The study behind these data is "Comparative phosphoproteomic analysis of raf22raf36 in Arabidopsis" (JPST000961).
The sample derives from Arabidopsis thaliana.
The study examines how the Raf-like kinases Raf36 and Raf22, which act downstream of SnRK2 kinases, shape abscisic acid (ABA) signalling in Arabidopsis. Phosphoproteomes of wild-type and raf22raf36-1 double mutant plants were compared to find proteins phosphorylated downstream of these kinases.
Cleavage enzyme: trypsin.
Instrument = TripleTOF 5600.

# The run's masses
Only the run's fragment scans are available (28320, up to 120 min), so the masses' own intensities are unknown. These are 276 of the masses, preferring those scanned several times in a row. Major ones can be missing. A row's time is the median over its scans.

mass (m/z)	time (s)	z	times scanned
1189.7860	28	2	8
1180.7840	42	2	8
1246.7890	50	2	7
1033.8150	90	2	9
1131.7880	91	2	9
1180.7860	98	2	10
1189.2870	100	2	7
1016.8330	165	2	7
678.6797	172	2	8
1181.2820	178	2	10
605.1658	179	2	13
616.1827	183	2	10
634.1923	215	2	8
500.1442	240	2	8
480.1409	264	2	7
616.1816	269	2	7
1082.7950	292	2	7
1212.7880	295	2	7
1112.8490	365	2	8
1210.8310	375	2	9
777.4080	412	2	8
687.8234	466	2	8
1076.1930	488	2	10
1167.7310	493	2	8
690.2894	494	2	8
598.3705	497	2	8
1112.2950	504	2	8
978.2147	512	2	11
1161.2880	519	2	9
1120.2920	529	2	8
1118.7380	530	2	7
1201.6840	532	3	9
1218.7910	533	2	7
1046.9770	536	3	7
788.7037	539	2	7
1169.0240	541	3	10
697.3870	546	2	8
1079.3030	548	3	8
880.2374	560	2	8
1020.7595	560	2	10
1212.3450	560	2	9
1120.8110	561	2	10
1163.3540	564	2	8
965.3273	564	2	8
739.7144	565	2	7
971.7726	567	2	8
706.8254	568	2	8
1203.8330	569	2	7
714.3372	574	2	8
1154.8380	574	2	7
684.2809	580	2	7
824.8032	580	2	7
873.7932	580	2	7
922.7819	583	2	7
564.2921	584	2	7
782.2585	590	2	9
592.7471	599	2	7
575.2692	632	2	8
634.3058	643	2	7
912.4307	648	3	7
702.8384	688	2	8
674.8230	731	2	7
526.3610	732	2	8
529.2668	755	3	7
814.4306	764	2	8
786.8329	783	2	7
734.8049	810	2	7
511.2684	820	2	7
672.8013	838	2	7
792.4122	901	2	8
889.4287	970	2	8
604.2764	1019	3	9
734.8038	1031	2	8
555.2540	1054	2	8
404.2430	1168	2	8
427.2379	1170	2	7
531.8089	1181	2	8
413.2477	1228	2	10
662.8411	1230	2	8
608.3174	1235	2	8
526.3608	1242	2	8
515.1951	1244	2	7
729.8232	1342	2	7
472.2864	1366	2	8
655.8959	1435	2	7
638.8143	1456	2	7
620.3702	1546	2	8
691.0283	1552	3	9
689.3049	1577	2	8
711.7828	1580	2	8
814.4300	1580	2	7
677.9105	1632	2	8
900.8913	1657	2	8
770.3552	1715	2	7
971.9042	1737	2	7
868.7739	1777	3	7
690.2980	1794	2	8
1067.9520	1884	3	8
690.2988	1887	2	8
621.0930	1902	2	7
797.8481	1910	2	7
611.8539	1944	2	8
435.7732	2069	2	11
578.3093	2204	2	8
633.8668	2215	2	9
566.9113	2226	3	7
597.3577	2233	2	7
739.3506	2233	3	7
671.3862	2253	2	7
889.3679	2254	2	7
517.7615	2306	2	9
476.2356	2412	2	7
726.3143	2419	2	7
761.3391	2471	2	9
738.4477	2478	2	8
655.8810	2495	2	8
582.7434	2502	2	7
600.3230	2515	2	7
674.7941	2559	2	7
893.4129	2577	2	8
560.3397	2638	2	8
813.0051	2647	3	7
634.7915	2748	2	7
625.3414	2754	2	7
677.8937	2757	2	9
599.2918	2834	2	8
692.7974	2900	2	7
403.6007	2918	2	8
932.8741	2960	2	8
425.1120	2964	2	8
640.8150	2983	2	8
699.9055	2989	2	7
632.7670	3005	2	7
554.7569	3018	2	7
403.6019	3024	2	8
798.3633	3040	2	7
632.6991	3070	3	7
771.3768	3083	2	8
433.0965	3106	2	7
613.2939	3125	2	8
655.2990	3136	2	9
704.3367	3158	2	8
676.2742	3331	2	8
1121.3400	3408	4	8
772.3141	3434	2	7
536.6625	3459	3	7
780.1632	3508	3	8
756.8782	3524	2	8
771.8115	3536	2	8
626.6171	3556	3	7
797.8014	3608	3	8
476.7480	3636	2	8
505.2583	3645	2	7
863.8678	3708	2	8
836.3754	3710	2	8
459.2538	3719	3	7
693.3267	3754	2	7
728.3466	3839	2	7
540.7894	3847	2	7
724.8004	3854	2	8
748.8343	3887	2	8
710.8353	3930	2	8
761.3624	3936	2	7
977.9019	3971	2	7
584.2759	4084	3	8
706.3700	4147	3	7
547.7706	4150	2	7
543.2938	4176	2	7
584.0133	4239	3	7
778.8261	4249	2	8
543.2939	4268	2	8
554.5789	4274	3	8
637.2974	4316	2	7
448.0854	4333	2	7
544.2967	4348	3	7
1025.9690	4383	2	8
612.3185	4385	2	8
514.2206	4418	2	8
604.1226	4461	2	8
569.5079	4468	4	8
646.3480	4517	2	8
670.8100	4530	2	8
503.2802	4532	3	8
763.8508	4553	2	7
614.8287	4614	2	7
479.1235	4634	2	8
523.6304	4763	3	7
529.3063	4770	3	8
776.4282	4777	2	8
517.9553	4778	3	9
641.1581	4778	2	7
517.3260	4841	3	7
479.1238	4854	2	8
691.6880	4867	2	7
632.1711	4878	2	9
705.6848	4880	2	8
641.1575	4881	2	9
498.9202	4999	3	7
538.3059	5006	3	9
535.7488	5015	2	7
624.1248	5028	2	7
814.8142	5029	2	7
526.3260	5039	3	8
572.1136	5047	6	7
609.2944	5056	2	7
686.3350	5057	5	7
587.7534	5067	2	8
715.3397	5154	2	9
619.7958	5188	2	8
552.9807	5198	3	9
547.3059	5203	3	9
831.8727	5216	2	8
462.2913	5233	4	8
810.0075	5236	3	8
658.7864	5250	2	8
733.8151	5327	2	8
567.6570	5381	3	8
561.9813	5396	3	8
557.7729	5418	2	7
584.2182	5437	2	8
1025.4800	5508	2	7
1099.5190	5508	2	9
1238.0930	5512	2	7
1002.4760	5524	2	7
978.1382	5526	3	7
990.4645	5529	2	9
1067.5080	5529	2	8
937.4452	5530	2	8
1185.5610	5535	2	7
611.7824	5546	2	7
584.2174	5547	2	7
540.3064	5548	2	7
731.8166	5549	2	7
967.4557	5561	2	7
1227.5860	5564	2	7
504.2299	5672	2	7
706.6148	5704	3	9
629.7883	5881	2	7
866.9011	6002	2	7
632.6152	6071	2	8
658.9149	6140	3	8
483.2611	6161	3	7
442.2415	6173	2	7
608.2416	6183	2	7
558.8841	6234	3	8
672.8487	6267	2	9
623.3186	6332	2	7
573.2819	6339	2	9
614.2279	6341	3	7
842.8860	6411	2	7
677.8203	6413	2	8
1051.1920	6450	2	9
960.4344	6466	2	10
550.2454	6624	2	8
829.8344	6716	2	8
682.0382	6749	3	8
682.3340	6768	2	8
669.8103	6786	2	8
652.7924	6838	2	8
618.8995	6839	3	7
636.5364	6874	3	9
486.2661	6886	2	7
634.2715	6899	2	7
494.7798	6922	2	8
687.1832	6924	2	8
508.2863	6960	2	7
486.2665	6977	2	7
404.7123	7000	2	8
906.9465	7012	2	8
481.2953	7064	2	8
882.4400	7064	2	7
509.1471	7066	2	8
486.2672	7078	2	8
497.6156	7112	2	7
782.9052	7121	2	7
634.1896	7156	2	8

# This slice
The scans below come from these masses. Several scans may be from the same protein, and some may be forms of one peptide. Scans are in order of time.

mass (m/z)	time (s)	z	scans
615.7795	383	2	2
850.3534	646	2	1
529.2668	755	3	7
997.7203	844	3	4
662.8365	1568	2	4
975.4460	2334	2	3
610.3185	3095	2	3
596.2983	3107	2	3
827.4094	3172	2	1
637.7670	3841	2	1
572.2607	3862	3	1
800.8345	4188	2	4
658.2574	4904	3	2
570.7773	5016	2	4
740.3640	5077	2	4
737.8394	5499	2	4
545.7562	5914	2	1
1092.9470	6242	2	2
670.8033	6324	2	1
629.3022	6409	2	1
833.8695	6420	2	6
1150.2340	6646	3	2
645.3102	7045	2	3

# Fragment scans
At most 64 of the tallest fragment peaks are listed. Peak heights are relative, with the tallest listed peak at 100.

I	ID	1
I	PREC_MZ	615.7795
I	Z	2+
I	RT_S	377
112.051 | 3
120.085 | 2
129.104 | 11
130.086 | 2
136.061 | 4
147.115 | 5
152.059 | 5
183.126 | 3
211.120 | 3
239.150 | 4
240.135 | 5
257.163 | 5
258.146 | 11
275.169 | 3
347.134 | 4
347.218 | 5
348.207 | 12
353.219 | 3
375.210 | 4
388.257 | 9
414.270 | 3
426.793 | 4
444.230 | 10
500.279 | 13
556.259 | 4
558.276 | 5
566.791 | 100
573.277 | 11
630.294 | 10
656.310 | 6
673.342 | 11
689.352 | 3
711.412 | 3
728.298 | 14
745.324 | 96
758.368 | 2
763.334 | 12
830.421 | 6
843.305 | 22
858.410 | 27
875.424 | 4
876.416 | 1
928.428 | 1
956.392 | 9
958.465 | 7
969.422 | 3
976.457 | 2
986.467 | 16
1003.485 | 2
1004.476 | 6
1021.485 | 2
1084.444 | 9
Ranking:
1) RAFS(+79.97)EGDIQK, 99%
Protein: hypothetical protein (At5g53420, A0A654GAV7)
Peak annotations: {"y1": 147.115, "y2": 275.169, "y3": 388.257, "y6": 689.352, "b3": 375.210, "b7": 843.305, "b8": 956.392, "b9": 1084.444, "y1-H2O": 129.104, "y1-NH3": 130.086, "y2-H2O": 257.163, "y2-NH3": 258.146, "y7-H3PO4": 758.368, "y9-H3PO4": 976.457, "b2-NH3": 211.120, "b4-H3PO4": 444.230, "b5-H3PO4": 573.277, "b6-H3PO4": 630.294, "b7-H3PO4": 745.324, "b8-H3PO4": 858.410, "b9-H3PO4": 986.467, "a3": 347.218, "precursor-H3PO4(2+)": 566.791}

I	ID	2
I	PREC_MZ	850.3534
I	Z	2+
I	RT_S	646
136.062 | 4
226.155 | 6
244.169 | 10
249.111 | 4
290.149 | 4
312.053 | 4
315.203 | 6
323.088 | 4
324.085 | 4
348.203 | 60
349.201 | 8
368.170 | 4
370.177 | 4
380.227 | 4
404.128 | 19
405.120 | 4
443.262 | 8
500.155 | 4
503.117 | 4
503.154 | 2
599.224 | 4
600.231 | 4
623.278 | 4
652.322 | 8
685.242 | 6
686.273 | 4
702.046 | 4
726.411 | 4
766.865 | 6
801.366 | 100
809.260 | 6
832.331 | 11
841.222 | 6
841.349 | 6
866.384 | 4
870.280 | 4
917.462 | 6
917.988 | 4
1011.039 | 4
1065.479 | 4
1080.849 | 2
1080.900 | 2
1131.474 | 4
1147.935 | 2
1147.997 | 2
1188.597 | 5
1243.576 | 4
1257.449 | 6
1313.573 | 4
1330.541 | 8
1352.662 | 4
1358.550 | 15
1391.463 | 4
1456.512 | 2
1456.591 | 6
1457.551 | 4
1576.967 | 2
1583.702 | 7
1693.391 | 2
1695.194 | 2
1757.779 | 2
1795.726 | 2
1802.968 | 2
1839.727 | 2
Ranking:
1) S(+79.97)NDDRDFPTEQAPK, 99%
Protein: Similarity to heat shock protein (Q9FND5)
Peak annotations: {"y2": 244.169, "y3": 315.203, "y4": 443.262, "y8": 917.462, "y10": 1188.597, "y11(2+)": 652.322, "y13(2+)": 766.865, "b10": 1257.449, "b12": 1456.512, "y2-H2O": 226.155, "b6-H3PO4": 685.242, "b7-H3PO4": 832.331, "b12-H3PO4": 1358.550, "precursor-H3PO4(2+)": 801.366, "precursor-H2O(2+)": 841.349}

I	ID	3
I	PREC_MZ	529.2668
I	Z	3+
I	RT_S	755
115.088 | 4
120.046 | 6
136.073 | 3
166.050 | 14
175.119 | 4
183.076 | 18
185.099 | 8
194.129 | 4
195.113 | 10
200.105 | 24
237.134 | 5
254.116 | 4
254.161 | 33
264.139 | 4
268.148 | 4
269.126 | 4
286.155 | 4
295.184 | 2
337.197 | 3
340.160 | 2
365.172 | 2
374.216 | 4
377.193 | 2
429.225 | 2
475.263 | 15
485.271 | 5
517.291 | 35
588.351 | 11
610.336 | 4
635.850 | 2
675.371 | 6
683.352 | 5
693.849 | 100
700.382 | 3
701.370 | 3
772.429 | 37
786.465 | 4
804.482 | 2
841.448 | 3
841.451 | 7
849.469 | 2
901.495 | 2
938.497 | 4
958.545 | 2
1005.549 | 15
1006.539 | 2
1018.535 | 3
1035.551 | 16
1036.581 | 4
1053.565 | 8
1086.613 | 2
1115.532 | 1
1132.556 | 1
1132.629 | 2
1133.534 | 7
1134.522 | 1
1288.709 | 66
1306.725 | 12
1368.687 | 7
Ranking:
1) AQPRPPS(+79.97)PSLTAQR, 99%
Protein: Plant UBX domain-containing protein 8 (PUX8, F4JPR7)
Peak annotations: {"y1": 175.119, "y3": 374.216, "y4": 475.263, "y5": 588.351, "y6": 675.371, "y7": 772.429, "y10": 1133.534, "y12(2+)": 693.849, "b2": 200.105, "y2-NH3": 286.155, "y8-H3PO4": 841.451, "y9-H3PO4": 938.497, "y10-H3PO4": 1035.551, "y10-H2O": 1115.532, "y12-H3PO4": 1288.709, "y12-H2O": 1368.687, "b2-NH3": 183.076, "int(PP)": 195.113, "int(PR)": 254.161}

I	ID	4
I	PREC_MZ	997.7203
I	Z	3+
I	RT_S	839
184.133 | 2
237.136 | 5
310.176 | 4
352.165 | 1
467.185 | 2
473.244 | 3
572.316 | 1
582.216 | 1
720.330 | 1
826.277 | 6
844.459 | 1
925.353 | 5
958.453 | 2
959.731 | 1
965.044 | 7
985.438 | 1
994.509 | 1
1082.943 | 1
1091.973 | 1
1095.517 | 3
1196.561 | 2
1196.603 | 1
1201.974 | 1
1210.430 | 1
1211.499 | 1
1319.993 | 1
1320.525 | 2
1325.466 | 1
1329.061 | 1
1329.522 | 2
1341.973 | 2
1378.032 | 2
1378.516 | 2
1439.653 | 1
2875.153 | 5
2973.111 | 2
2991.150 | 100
Ranking:
1) VHDDDEDVSS(+79.97)EDENETHNSNAVYYK, 50%
2) VHDDDEDVS(+79.97)SEDENETHNSNAVYYK, 45%
The fragments leave the site open.
Protein: Nitrate reductase [NADH] 2 (NIA2, P11035)
Peak annotations (first sequence): {"y2": 310.176, "y3": 473.244, "y4": 572.316, "y8": 958.453, "y9": 1095.517, "y10": 1196.561, "y12": 1439.653, "y12(2+)": 720.330, "y22(2+)": 1320.525, "y23(2+)": 1378.032, "b2": 237.136, "b3": 352.165, "b4": 467.185, "b5": 582.216, "b7": 826.277, "b8": 925.353, "b21(2+)": 1210.430, "y19-H3PO4(2+)": 1091.973, "b12-H3PO4": 1325.466, "precursor-H3PO4(3+)": 965.044, "precursor": 2991.150}

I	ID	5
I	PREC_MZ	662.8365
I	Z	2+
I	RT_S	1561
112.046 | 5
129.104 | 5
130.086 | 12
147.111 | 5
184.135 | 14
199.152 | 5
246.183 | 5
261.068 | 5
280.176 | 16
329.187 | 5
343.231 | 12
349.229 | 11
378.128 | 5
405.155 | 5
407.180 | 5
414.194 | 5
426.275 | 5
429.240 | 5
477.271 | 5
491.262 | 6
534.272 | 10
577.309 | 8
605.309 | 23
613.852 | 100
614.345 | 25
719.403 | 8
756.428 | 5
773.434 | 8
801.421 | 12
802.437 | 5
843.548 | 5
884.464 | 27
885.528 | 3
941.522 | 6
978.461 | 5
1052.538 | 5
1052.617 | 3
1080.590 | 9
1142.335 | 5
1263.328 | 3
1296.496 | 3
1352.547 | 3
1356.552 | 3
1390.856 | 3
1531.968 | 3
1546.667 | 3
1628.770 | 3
Ranking:
1) REFTAPVT(+79.97)PVK, 99%
Protein: Patellin-1 (PATL1, Q56WK6)
Peak annotations: {"y1": 147.111, "y2": 246.183, "y3": 343.231, "b4": 534.272, "b5": 605.309, "b7": 801.421, "y1-H2O": 129.104, "y1-NH3": 130.086, "y4-H3PO4": 426.275, "b8-H3PO4": 884.464, "b9-H3PO4(2+)": 491.262, "b10-H3PO4": 1080.590, "a5": 577.309, "a7": 773.434, "precursor-H3PO4(2+)": 613.852}

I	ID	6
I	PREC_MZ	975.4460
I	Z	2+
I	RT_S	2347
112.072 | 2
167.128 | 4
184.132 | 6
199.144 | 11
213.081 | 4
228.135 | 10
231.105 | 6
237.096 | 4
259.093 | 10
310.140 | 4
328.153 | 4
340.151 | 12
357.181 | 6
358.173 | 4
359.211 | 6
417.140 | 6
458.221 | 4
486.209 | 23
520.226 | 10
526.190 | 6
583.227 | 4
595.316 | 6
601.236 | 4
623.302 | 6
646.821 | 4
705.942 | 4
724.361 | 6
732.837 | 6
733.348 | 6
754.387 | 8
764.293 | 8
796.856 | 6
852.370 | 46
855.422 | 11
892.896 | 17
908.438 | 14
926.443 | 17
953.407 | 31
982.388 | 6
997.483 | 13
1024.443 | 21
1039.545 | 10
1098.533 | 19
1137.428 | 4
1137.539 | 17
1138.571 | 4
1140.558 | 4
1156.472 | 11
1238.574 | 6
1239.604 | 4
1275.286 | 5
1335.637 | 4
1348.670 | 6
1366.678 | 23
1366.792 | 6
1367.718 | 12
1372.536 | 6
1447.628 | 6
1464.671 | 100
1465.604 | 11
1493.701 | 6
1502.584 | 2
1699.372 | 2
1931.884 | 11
Ranking:
1) EEVQPETLATPTQS(+79.97)PSR, 80%
2) EEVQPETLATPT(+79.97)QSPSR, 10%
3) EEVQPETLATPTQSPS(+79.97)R, 5%
The fragments leave the site open.
Protein: Nuclear-pore anchor (NUA, A4GSN8)
Peak annotations (first sequence): {"y3": 359.211, "y7": 852.370, "y8": 953.407, "y9": 1024.443, "y10": 1137.539, "y11": 1238.574, "y13": 1464.671, "y13(2+)": 732.837, "y14(2+)": 796.856, "b2": 259.093, "b8": 926.443, "b9": 997.483, "b10": 1098.533, "y7-H3PO4": 754.387, "y8-H3PO4": 855.422, "y10-H3PO4": 1039.545, "y13-H3PO4": 1366.678, "y13-NH3": 1447.628, "b3-H2O": 340.151, "b8-H2O": 908.438, "b14-H3PO4": 1493.701, "int(VQ)": 228.135, "int(PET-H2O)": 310.140, "int(PET)": 328.153}

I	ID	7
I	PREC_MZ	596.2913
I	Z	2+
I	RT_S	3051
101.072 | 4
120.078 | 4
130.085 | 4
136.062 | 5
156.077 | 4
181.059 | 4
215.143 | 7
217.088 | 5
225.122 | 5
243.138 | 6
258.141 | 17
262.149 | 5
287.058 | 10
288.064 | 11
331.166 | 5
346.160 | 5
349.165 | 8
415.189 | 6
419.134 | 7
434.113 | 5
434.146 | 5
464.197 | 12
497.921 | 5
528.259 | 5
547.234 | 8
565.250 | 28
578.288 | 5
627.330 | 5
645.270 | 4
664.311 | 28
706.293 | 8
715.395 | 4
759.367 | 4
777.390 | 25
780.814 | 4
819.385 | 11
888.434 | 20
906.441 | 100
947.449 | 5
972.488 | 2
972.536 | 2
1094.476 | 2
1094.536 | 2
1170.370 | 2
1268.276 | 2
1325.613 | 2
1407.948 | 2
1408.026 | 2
Ranking:
1) DGIELVTDSDK, 99%
Protein: Glutamate--tRNA ligase, chloroplastic/mitochondrial (OVA3, Q9FEA2)
Peak annotations: {"y3": 349.165, "y4": 464.197, "y5": 565.250, "y6": 664.311, "y7": 777.390, "y8": 906.441, "b4": 415.189, "b5": 528.259, "b6": 627.330, "y1-NH3": 130.085, "y3-H2O": 331.166, "y5-H2O": 547.234, "y8-H2O": 888.434, "a3": 258.141}

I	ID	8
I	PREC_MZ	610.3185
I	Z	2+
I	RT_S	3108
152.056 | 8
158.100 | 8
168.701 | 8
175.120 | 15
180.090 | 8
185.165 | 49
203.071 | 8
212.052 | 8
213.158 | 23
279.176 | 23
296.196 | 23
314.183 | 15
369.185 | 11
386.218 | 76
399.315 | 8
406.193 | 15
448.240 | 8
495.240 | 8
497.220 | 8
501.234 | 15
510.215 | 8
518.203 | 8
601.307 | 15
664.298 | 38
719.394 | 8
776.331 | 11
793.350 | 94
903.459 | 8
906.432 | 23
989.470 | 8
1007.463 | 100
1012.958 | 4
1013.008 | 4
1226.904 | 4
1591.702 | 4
Ranking:
1) IVTIEYDPNR, 99%
Protein: Large ribosomal subunit protein uL2cz/uL2cy (rpl2-A, P56791)
Peak annotations: {"y1": 175.120, "y3": 386.218, "y4": 501.234, "y5": 664.298, "y6": 793.350, "y7": 906.432, "y8": 1007.463, "b2": 213.158, "b6": 719.394, "y3-NH3": 369.185, "y6-NH3": 776.331, "y8-H2O": 989.470, "y8-H2O(2+)": 495.240, "b3-H2O": 296.196, "a2": 185.165, "precursor-H2O(2+)": 601.307, "int(IEY)": 406.193}

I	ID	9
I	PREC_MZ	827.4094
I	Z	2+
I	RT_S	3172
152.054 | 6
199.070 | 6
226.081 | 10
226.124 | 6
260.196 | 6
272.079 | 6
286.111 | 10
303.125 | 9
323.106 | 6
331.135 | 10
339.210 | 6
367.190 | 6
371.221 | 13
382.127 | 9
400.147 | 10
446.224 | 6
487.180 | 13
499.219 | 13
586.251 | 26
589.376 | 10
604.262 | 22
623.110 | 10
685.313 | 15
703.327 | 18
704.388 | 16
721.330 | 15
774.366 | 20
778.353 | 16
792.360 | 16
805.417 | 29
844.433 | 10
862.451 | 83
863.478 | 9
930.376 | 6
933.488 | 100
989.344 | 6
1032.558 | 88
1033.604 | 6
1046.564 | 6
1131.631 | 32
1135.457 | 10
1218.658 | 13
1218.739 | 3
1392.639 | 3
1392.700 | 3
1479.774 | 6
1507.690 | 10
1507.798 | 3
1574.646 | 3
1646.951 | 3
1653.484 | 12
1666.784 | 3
Ranking:
1) SSSSSSVVAGTDSIEIK, 99%
Protein: Phosphoglucomutase, chloroplastic (PGMP, Q9SCY0)
Peak annotations: {"y2": 260.196, "y6": 704.388, "y7": 805.417, "y8": 862.451, "y9": 933.488, "y10": 1032.558, "y11": 1131.631, "y12": 1218.658, "y14": 1392.700, "y15": 1479.774, "b8": 721.330, "b9": 792.360, "b16": 1507.690, "y8-H2O": 844.433, "b7-H2O": 604.262, "b8-H2O": 703.327, "b9-H2O": 774.366}

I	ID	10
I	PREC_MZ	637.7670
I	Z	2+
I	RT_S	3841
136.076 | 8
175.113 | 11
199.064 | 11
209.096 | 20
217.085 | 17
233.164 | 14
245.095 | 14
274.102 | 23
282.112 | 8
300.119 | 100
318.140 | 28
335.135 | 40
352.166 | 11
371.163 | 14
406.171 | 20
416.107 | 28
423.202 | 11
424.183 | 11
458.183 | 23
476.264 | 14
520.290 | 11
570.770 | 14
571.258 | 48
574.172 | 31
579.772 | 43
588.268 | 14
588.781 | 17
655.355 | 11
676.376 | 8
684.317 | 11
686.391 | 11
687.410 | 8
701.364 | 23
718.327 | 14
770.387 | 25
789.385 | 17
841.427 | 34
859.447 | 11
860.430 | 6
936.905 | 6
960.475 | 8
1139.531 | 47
Ranking:
1) QPGSAFISATS(+79.97)E, 85%
Protein: Large ribosomal subunit protein uL16x (RPL10C, Q93W22)
Peak annotations: {"y3": 416.107, "y5": 574.172, "b6": 588.268, "b7": 701.364, "b9": 859.447, "b10": 960.475, "y2-H3PO4": 217.085, "b2-NH3": 209.096, "b4-H2O": 352.166, "b5-H2O": 423.202, "b5-NH3": 424.183, "b6-NH3": 571.258, "b8-H2O": 770.387, "b9-H2O": 841.427, "precursor-H3PO4(2+)": 588.781}

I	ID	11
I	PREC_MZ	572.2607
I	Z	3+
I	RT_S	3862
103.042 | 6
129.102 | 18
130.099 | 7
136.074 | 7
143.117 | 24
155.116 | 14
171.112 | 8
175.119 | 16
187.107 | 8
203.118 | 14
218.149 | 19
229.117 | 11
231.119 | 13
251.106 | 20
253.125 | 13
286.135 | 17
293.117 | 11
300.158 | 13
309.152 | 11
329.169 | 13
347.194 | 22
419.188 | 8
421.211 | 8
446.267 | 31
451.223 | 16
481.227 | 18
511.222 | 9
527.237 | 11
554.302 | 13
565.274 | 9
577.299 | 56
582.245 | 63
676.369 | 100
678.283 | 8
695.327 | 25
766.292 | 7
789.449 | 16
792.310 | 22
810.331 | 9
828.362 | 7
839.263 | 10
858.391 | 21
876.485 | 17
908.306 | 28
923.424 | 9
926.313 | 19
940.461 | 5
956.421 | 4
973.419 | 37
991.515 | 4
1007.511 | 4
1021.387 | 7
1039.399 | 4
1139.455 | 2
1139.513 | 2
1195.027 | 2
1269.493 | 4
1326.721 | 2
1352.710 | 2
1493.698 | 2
Ranking:
1) DDKTS(+79.97)PDSIVMVEAK, 75%
2) DDKT(+79.97)SPDSIVMVEAK, 25%
The fragments leave the site open.
Protein: Similarity to heat shock protein (Q9FND5)
Peak annotations (first sequence): {"y2": 218.149, "y3": 347.194, "y4": 446.267, "y5": 577.299, "y6": 676.369, "y7": 789.449, "y8": 876.485, "y9": 991.515, "b8": 926.313, "b9": 1039.399, "b11": 1269.493, "y1-H2O": 129.102, "b8-H2O": 908.306, "b9-H2O": 1021.387}

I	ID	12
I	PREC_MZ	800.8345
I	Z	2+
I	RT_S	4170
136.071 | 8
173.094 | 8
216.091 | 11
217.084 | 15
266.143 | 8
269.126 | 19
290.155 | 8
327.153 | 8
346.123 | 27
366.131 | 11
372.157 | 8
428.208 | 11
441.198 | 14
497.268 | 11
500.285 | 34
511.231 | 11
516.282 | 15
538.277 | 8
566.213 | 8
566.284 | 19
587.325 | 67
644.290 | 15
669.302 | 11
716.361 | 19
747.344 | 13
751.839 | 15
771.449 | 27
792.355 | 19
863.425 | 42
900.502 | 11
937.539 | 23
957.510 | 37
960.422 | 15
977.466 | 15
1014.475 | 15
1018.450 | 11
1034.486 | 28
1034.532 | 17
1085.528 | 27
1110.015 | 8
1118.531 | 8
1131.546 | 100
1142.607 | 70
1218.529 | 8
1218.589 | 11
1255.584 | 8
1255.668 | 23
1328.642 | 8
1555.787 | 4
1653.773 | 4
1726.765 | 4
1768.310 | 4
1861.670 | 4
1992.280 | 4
Ranking:
1) T(+79.97)NSSPGNFESPLDR, 55%
2) TNS(+79.97)SPGNFESPLDR, 35%
3) TNSS(+79.97)PGNFESPLDR, 5%
The fragments leave the site open.
Protein: Trafficking protein particle complex II-specific subunit 130 homolog (TRS130, F4K0C4)
Peak annotations (first sequence): {"y4": 500.285, "y5": 587.325, "y6": 716.361, "y7": 863.425, "y8": 977.466, "y9": 1034.486, "y10": 1131.546, "y10(2+)": 566.284, "y11": 1218.589, "y12-H2O(2+)": 644.290, "b4-H3PO4": 372.157, "precursor-H3PO4(2+)": 751.839, "int(PGN)": 269.126}

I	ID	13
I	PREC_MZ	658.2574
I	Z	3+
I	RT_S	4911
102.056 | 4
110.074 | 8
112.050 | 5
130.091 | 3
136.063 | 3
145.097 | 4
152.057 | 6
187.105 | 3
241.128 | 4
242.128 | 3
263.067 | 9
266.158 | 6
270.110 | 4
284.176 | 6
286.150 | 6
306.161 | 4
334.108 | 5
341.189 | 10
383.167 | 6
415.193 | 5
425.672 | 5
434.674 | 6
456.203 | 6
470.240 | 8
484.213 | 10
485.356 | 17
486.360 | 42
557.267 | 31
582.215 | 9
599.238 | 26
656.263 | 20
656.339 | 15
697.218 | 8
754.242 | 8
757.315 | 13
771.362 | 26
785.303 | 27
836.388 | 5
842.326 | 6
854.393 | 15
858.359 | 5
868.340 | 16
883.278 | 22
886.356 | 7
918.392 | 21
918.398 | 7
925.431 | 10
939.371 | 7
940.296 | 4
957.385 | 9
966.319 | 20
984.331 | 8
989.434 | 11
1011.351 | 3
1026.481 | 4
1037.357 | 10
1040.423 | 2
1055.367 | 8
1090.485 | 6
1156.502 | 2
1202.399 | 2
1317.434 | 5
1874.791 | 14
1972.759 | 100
Ranking:
1) REES(+79.97)DGETAM(+15.99)DVSEGHK, 99%
Protein: Pre-mRNA-processing protein 40A (PRP40A, B6EUA9)
Peak annotations: {"y2": 284.176, "y3": 341.189, "y4": 470.240, "y5": 557.267, "y6": 656.339, "y7": 771.362, "y8": 918.398, "y9": 989.434, "y10": 1090.485, "b2": 286.150, "b3": 415.193, "b5": 697.218, "b6": 754.242, "b7": 883.278, "b8": 984.331, "b9": 1055.367, "b10": 1202.399, "b11": 1317.434, "y2-H2O": 266.158, "y9-CH4SO": 925.431, "y10-CH4SO": 1026.481, "b4-H3PO4": 484.213, "b5-H3PO4": 599.238, "b6-H3PO4": 656.263, "b7-H3PO4": 785.303, "b8-H3PO4": 886.356, "b8-H2O": 966.319, "b9-H3PO4": 957.385, "b9-H2O": 1037.357, "precursor": 1972.759, "int(M(+15.99)D)": 263.067, "int(AM(+15.99)D)": 334.108, "imm(E)": 102.056}

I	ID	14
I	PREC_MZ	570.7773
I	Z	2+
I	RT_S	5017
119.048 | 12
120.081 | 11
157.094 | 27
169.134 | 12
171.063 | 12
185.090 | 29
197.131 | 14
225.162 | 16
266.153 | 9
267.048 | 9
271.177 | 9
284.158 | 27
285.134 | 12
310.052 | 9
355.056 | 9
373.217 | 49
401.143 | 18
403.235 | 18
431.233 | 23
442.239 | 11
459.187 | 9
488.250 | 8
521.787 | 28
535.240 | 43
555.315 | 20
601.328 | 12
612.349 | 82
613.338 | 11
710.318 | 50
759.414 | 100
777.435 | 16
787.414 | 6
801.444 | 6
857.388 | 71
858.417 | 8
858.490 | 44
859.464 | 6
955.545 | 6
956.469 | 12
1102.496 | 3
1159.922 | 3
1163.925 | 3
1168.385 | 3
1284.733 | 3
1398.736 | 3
Ranking:
1) SPVFGLS(+79.97)PTR, 99%
Protein: Protein MEI2-like 5 (ML5, Q8VWF5)
Peak annotations: {"y3": 373.217, "y6": 710.318, "y7": 857.388, "y8": 956.469, "b2": 185.090, "b3": 284.158, "b4": 431.233, "b5": 488.250, "b6": 601.328, "y4-H3PO4": 442.239, "y5-H3PO4": 555.315, "y6-H3PO4": 612.349, "y7-H3PO4": 759.414, "y8-H3PO4": 858.490, "y9-H3PO4": 955.545, "b3-H2O": 266.153, "a2": 157.094, "a4": 403.235, "precursor-H3PO4(2+)": 521.787, "imm(F)": 120.081}

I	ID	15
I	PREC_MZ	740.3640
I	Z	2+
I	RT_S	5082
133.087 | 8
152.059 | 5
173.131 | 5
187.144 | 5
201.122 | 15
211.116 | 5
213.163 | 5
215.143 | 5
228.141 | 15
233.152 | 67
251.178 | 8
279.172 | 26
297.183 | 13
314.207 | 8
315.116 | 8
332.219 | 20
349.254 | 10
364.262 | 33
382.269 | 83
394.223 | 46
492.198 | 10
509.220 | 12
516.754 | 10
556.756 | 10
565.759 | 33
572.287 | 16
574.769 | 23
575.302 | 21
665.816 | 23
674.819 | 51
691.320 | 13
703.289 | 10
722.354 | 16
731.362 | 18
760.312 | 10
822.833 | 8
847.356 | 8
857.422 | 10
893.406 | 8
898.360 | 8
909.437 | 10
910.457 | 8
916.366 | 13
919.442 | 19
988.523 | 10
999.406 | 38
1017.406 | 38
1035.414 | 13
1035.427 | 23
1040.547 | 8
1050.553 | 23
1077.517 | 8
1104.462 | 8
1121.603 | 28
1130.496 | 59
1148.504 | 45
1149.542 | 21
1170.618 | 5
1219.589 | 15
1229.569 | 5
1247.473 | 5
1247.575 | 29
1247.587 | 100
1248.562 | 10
Ranking:
1) RAPS(+79.97)PGGGSSTIVTL, 99%
Protein: Nuclear-pore anchor (NUA, A4GSN8)
Peak annotations: {"y2": 233.152, "y3": 332.219, "y11": 988.523, "b2": 228.141, "b4": 492.198, "b7": 703.289, "b8": 760.312, "b9": 847.356, "b11": 1035.427, "b12": 1148.504, "b12(2+)": 574.769, "b13": 1247.575, "b14(2+)": 674.819, "y2-H2O": 215.143, "y3-H2O": 314.207, "b2-NH3": 211.116, "b4-H3PO4": 394.223, "b10-H2O": 916.366, "b11-H2O": 1017.406, "b11-H2O(2+)": 509.220, "b12-H3PO4": 1050.553, "b12-H2O": 1130.496, "b12-H2O(2+)": 565.759, "b13-H2O": 1229.569, "b13-H3PO4(2+)": 575.302, "b14-H2O(2+)": 665.816, "a13": 1219.589, "precursor-H2O(2+)": 731.362, "int(VT)": 201.122}

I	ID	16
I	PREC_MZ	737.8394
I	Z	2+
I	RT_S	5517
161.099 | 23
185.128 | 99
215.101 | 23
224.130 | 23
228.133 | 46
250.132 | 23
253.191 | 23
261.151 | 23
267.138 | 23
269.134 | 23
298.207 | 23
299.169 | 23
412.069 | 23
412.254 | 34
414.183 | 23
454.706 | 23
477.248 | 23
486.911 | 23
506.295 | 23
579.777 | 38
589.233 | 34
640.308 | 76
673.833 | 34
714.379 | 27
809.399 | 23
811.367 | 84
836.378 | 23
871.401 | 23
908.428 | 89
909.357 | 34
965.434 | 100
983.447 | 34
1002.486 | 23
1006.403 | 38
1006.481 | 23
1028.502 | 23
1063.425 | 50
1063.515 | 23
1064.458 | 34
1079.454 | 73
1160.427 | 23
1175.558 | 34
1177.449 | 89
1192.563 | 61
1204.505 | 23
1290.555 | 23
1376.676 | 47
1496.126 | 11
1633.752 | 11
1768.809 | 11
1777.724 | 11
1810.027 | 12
Ranking:
1) ALLNGPGNYS(+79.97)FNK, 99%
Protein: Microtubule-associated protein 70-2 (MAP70.2, Q8L7S4)
Peak annotations: {"y2": 261.151, "y7": 909.357, "y8": 1006.403, "y9": 1063.425, "y10": 1177.449, "y10(2+)": 589.233, "y11": 1290.555, "b2": 185.128, "b3": 298.207, "b4": 412.254, "y4-H3PO4": 477.248, "y5-H3PO4": 640.308, "y7-H3PO4": 811.367, "y8-H3PO4": 908.428, "y9-H3PO4": 965.434, "y10-NH3": 1160.427, "y11-H3PO4": 1192.563, "int(LN)": 228.133}

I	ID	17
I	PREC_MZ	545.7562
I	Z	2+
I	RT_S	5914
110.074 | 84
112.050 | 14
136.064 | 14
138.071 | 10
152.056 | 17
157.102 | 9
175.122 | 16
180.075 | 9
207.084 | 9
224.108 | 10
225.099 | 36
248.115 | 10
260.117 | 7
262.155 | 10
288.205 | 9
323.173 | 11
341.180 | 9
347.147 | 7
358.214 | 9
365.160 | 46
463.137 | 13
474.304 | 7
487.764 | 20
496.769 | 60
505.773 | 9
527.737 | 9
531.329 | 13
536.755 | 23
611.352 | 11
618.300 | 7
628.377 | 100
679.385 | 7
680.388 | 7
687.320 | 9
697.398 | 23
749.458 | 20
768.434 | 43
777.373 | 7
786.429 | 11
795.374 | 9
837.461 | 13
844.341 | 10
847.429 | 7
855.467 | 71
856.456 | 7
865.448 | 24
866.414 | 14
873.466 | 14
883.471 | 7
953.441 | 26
Ranking:
1) HSAS(+79.97)PGVSIR, 99%
Protein: Protein FORGETTER 1 (FGT1, F4IF36)
Peak annotations: {"y1": 175.122, "y2": 288.205, "y4": 474.304, "y5": 531.329, "y6": 628.377, "y7": 795.374, "y8": 866.414, "y9": 953.441, "b2": 225.099, "b4": 463.137, "y3-NH3": 358.214, "y6-NH3": 611.352, "y7-H3PO4": 697.398, "y7-H2O": 777.373, "y8-H3PO4": 768.434, "y9-H3PO4": 855.467, "b2-H2O": 207.084, "b4-H3PO4": 365.160, "b6-H3PO4(2+)": 260.117, "b7-H3PO4": 618.300, "precursor-H3PO4(2+)": 496.769, "precursor-H2O(2+)": 536.755, "int(PGVS)": 341.180, "imm(H)": 110.074}

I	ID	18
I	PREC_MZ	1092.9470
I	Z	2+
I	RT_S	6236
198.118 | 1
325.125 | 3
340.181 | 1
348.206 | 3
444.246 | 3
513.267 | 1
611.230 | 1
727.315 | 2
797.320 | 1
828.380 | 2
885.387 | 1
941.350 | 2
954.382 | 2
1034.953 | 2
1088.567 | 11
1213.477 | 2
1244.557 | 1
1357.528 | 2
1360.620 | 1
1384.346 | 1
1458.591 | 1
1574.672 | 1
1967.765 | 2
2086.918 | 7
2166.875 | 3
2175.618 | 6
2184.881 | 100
Ranking:
1) PIEEEETGSGSQSGGES(+79.97)PEAK, 90%
Protein: hypothetical protein (AT9943_LOCUS3133, A0A7G2E0N8)
Peak annotations: {"y4": 444.246, "y7": 797.320, "y9": 941.350, "y12": 1213.477, "y14": 1357.528, "y15": 1458.591, "b3": 340.181, "b6": 727.315, "b8": 885.387, "b16": 1574.672, "b19": 1967.765, "y5-H3PO4": 513.267, "y15-H3PO4": 1360.620, "precursor": 2184.881}

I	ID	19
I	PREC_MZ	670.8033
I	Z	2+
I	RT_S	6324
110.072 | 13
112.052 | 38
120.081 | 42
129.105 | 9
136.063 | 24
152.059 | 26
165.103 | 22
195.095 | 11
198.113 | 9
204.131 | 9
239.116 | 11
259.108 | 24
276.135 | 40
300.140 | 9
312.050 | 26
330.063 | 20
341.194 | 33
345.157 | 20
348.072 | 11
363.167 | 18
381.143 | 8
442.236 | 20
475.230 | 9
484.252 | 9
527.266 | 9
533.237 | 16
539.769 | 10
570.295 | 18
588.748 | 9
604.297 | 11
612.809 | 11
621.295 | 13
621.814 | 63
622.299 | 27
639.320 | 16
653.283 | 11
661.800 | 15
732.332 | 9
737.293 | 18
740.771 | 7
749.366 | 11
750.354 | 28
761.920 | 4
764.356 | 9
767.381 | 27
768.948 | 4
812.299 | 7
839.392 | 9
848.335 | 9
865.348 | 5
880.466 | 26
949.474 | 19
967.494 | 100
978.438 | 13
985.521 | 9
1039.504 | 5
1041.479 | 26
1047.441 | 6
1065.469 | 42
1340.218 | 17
Ranking:
1) FQSLQS(+79.97)QTHGK, 98%
Protein: hypothetical protein (At4g37300, A0A7G2F438)
Peak annotations: {"y2": 204.131, "y3": 341.194, "y4": 442.236, "y5": 570.295, "y6": 737.293, "y7": 865.348, "y8": 978.438, "y9": 1065.469, "y9(2+)": 533.237, "b2": 276.135, "b3": 363.167, "b5": 604.297, "y6-H3PO4": 639.320, "y7-H3PO4": 767.381, "y7-NH3": 848.335, "y8-H3PO4": 880.466, "y9-H3PO4": 967.494, "y9-H2O": 1047.441, "y9-H3PO4(2+)": 484.252, "b2-NH3": 259.108, "b3-H2O": 345.157, "b9-H3PO4": 1039.504, "b10-H2O(2+)": 588.748, "precursor-H3PO4(2+)": 621.814, "precursor-H2O(2+)": 661.800, "imm(H)": 110.072, "imm(F)": 120.081}

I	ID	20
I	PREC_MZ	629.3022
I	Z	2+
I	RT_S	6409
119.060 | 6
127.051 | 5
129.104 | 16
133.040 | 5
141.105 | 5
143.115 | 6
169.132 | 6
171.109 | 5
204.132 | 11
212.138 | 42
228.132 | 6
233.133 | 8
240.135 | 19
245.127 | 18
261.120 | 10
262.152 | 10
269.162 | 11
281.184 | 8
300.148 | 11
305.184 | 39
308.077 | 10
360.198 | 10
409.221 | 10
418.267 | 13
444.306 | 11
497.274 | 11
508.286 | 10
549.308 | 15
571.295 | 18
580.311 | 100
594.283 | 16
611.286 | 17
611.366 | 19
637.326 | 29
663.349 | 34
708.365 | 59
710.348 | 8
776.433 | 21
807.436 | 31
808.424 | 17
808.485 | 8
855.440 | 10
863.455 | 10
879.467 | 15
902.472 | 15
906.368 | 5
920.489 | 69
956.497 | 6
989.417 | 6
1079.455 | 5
Ranking:
1) GS(+79.97)LGSLNMITGK, 90%
Protein: bZIP transcription factor 16 (BZIP16, Q501B2)
Peak annotations: {"y2": 204.132, "y3": 305.184, "y4": 418.267, "y5": 549.308, "y6": 663.349, "y7": 776.433, "y8": 863.455, "y9": 920.489, "y9-H2O": 902.472, "y10-H2O(2+)": 508.286, "b2-H3PO4": 127.051, "b3-H3PO4": 240.135, "b6-H3PO4": 497.274, "b9-H3PO4": 855.440, "b10-H3PO4": 956.497, "precursor-H3PO4(2+)": 580.311, "int(LN)": 228.132}

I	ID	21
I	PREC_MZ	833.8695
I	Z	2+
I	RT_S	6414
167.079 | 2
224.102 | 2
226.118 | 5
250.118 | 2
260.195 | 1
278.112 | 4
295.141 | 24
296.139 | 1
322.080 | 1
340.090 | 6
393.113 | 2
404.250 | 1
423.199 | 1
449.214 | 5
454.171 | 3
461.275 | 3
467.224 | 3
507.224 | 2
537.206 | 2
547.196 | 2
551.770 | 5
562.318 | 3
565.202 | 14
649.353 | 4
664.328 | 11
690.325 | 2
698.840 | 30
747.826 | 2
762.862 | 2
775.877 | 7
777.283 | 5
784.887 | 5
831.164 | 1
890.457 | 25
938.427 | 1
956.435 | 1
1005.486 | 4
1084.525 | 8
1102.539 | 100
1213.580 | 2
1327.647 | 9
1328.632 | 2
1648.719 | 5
Ranking:
1) ATS(+79.97)PQPDGPSSTGGSLK, 99%
Protein: Dynamin-2B (DRP2B, Q9LQ55)
Peak annotations: {"y2": 260.195, "y4": 404.250, "y5": 461.275, "y6": 562.318, "y7": 649.353, "y10": 890.457, "y11": 1005.486, "y12": 1102.539, "y12(2+)": 551.770, "y14": 1327.647, "y14(2+)": 664.328, "y15(2+)": 747.826, "b3": 340.090, "b5": 565.202, "b7": 777.283, "y12-H2O": 1084.525, "y13-NH3": 1213.580, "y15-H3PO4(2+)": 698.840, "b3-H2O": 322.080, "b5-H3PO4": 467.224, "b5-H2O": 547.196, "a5": 537.206, "precursor-H3PO4(2+)": 784.887, "int(PQ)": 226.118}

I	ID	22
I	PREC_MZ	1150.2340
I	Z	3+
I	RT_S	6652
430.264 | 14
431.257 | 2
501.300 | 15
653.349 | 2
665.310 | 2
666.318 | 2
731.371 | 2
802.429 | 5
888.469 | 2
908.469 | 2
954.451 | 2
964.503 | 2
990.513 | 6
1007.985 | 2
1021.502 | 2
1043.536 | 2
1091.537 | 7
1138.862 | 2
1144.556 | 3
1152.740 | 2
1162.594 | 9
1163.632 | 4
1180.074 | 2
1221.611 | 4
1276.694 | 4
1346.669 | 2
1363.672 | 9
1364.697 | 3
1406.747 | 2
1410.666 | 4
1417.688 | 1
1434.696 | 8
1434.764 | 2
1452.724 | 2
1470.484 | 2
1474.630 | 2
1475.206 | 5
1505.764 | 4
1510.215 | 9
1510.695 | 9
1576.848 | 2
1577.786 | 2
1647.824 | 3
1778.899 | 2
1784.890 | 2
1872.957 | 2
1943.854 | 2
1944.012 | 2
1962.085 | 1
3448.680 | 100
Ranking:
1) GKPLEQAPLASSSS(+79.97)APSLAAAASNATSTATEAPSVK, 25%
2) GKPLEQAPLASSS(+79.97)SAPSLAAAASNATSTATEAPSVK, 15%
3) GKPLEQAPLASS(+79.97)SSAPSLAAAASNATSTATEAPSVK, 15%
4) GKPLEQAPLAS(+79.97)SSSAPSLAAAASNATSTATEAPSVK, 15%
The fragments leave the site open.
Protein: Kinase family with ARM repeat domain-containing protein (CTEXP, F4II29), if the peptide is right
Peak annotations (first sequence): {"y4": 430.264, "y5": 501.300, "y8": 802.429, "y10": 990.513, "y11": 1091.537, "y12": 1162.594, "y14": 1363.672, "y15": 1434.696, "y16": 1505.764, "y18": 1647.824, "b6": 653.349, "b21(2+)": 1007.985, "b32(2+)": 1510.215, "y14-NH3": 1346.669, "y15-NH3": 1417.688, "y21-NH3(2+)": 964.503, "b15-H3PO4": 1406.747, "precursor-NH3(3+)": 1144.556, "precursor": 3448.680}

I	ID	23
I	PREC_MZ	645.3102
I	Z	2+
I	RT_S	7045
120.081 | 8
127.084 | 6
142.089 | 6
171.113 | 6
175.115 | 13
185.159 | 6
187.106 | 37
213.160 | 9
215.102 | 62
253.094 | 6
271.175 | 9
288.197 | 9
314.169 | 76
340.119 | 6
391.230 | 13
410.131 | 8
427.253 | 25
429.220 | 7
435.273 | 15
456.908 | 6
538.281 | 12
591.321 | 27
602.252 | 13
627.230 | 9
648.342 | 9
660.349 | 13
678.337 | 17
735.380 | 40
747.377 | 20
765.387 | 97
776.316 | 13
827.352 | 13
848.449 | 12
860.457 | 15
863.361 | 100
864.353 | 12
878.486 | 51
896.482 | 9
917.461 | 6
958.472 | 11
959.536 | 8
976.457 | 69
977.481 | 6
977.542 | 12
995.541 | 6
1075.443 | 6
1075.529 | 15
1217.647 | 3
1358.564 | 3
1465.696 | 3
Ranking:
1) DVVLSSS(+79.97)SFLR, 65%
2) DVVLSSSS(+79.97)FLR, 30%
The fragments leave the site open.
Protein: Casein kinase 1-like protein 2 (CKL2, Q9CAI5)
Peak annotations (first sequence): {"y3": 435.273, "y7": 863.361, "y8": 976.457, "y9": 1075.529, "b2": 215.102, "b3": 314.169, "b4": 427.253, "y2-NH3": 271.175, "y5-H3PO4": 591.321, "y7-H3PO4": 765.387, "y8-H3PO4": 878.486, "y9-H3PO4": 977.542, "a2": 187.106, "int(VL)": 213.160, "imm(F)": 120.081}

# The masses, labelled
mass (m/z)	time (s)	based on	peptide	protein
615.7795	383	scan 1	RAFS(+79.97)EGDIQK	hypothetical protein (A0A654GAV7)
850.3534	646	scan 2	S(+79.97)NDDRDFPTEQAPK	Similarity to heat shock protein (Q9FND5)
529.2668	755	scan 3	AQPRPPS(+79.97)PSLTAQR	PUX8
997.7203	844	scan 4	VHDDDEDVSS(+79.97)EDENETHNSNAVYYK (site uncertain)	NIA2
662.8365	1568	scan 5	REFTAPVT(+79.97)PVK	PATL1
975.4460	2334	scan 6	EEVQPETLATPTQS(+79.97)PSR (site uncertain)	NUA
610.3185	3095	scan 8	IVTIEYDPNR	rpl2-A
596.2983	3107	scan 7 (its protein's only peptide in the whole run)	DGIELVTDSDK	OVA3 (rests on one peptide)
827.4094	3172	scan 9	SSSSSSVVAGTDSIEIK	PGMP
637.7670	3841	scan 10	QPGSAFISATS(+79.97)E	RPL10C
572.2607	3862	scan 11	DDKTS(+79.97)PDSIVMVEAK (site uncertain)	Similarity to heat shock protein (Q9FND5)
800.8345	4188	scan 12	T(+79.97)NSSPGNFESPLDR (site uncertain)	TRS130
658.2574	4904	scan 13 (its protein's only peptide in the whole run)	REES(+79.97)DGETAM(+15.99)DVSEGHK	PRP40A (rests on one peptide)
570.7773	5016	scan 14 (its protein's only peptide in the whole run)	SPVFGLS(+79.97)PTR	ML5 (rests on one peptide)
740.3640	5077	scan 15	RAPS(+79.97)PGGGSSTIVTL	NUA
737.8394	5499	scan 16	ALLNGPGNYS(+79.97)FNK	MAP70.2
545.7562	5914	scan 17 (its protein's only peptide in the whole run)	HSAS(+79.97)PGVSIR	FGT1 (rests on one peptide)
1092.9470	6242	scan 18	PIEEEETGSGSQSGGES(+79.97)PEAK	hypothetical protein (A0A7G2E0N8)
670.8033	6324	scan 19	FQSLQS(+79.97)QTHGK	hypothetical protein (A0A7G2F438)
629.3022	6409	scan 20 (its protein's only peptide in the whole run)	GS(+79.97)LGSLNMITGK	BZIP16 (rests on one peptide)
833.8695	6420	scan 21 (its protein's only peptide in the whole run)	ATS(+79.97)PQPDGPSSTGGSLK	DRP2B (rests on one peptide)
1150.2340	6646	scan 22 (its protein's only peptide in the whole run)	GKPLEQAPLASSSS(+79.97)APSLAAAASNATSTATEAPSVK (only a guess)	CTEXP, if the peptide is right (rests on one peptide)
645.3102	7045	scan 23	DVVLSSS(+79.97)SFLR (site uncertain)	CKL2

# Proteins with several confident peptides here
- Scans 2 and 11: 2 peptides of Similarity to heat shock protein (Q9FND5). These scans cover residues 2488-2501 and 2848-2862 of its 2910 residues.
- Scans 6 and 15: 2 peptides of Nuclear-pore anchor (NUA, A4GSN8). These scans cover residues 1915-1931 and 2019-2033 of its 2093 residues.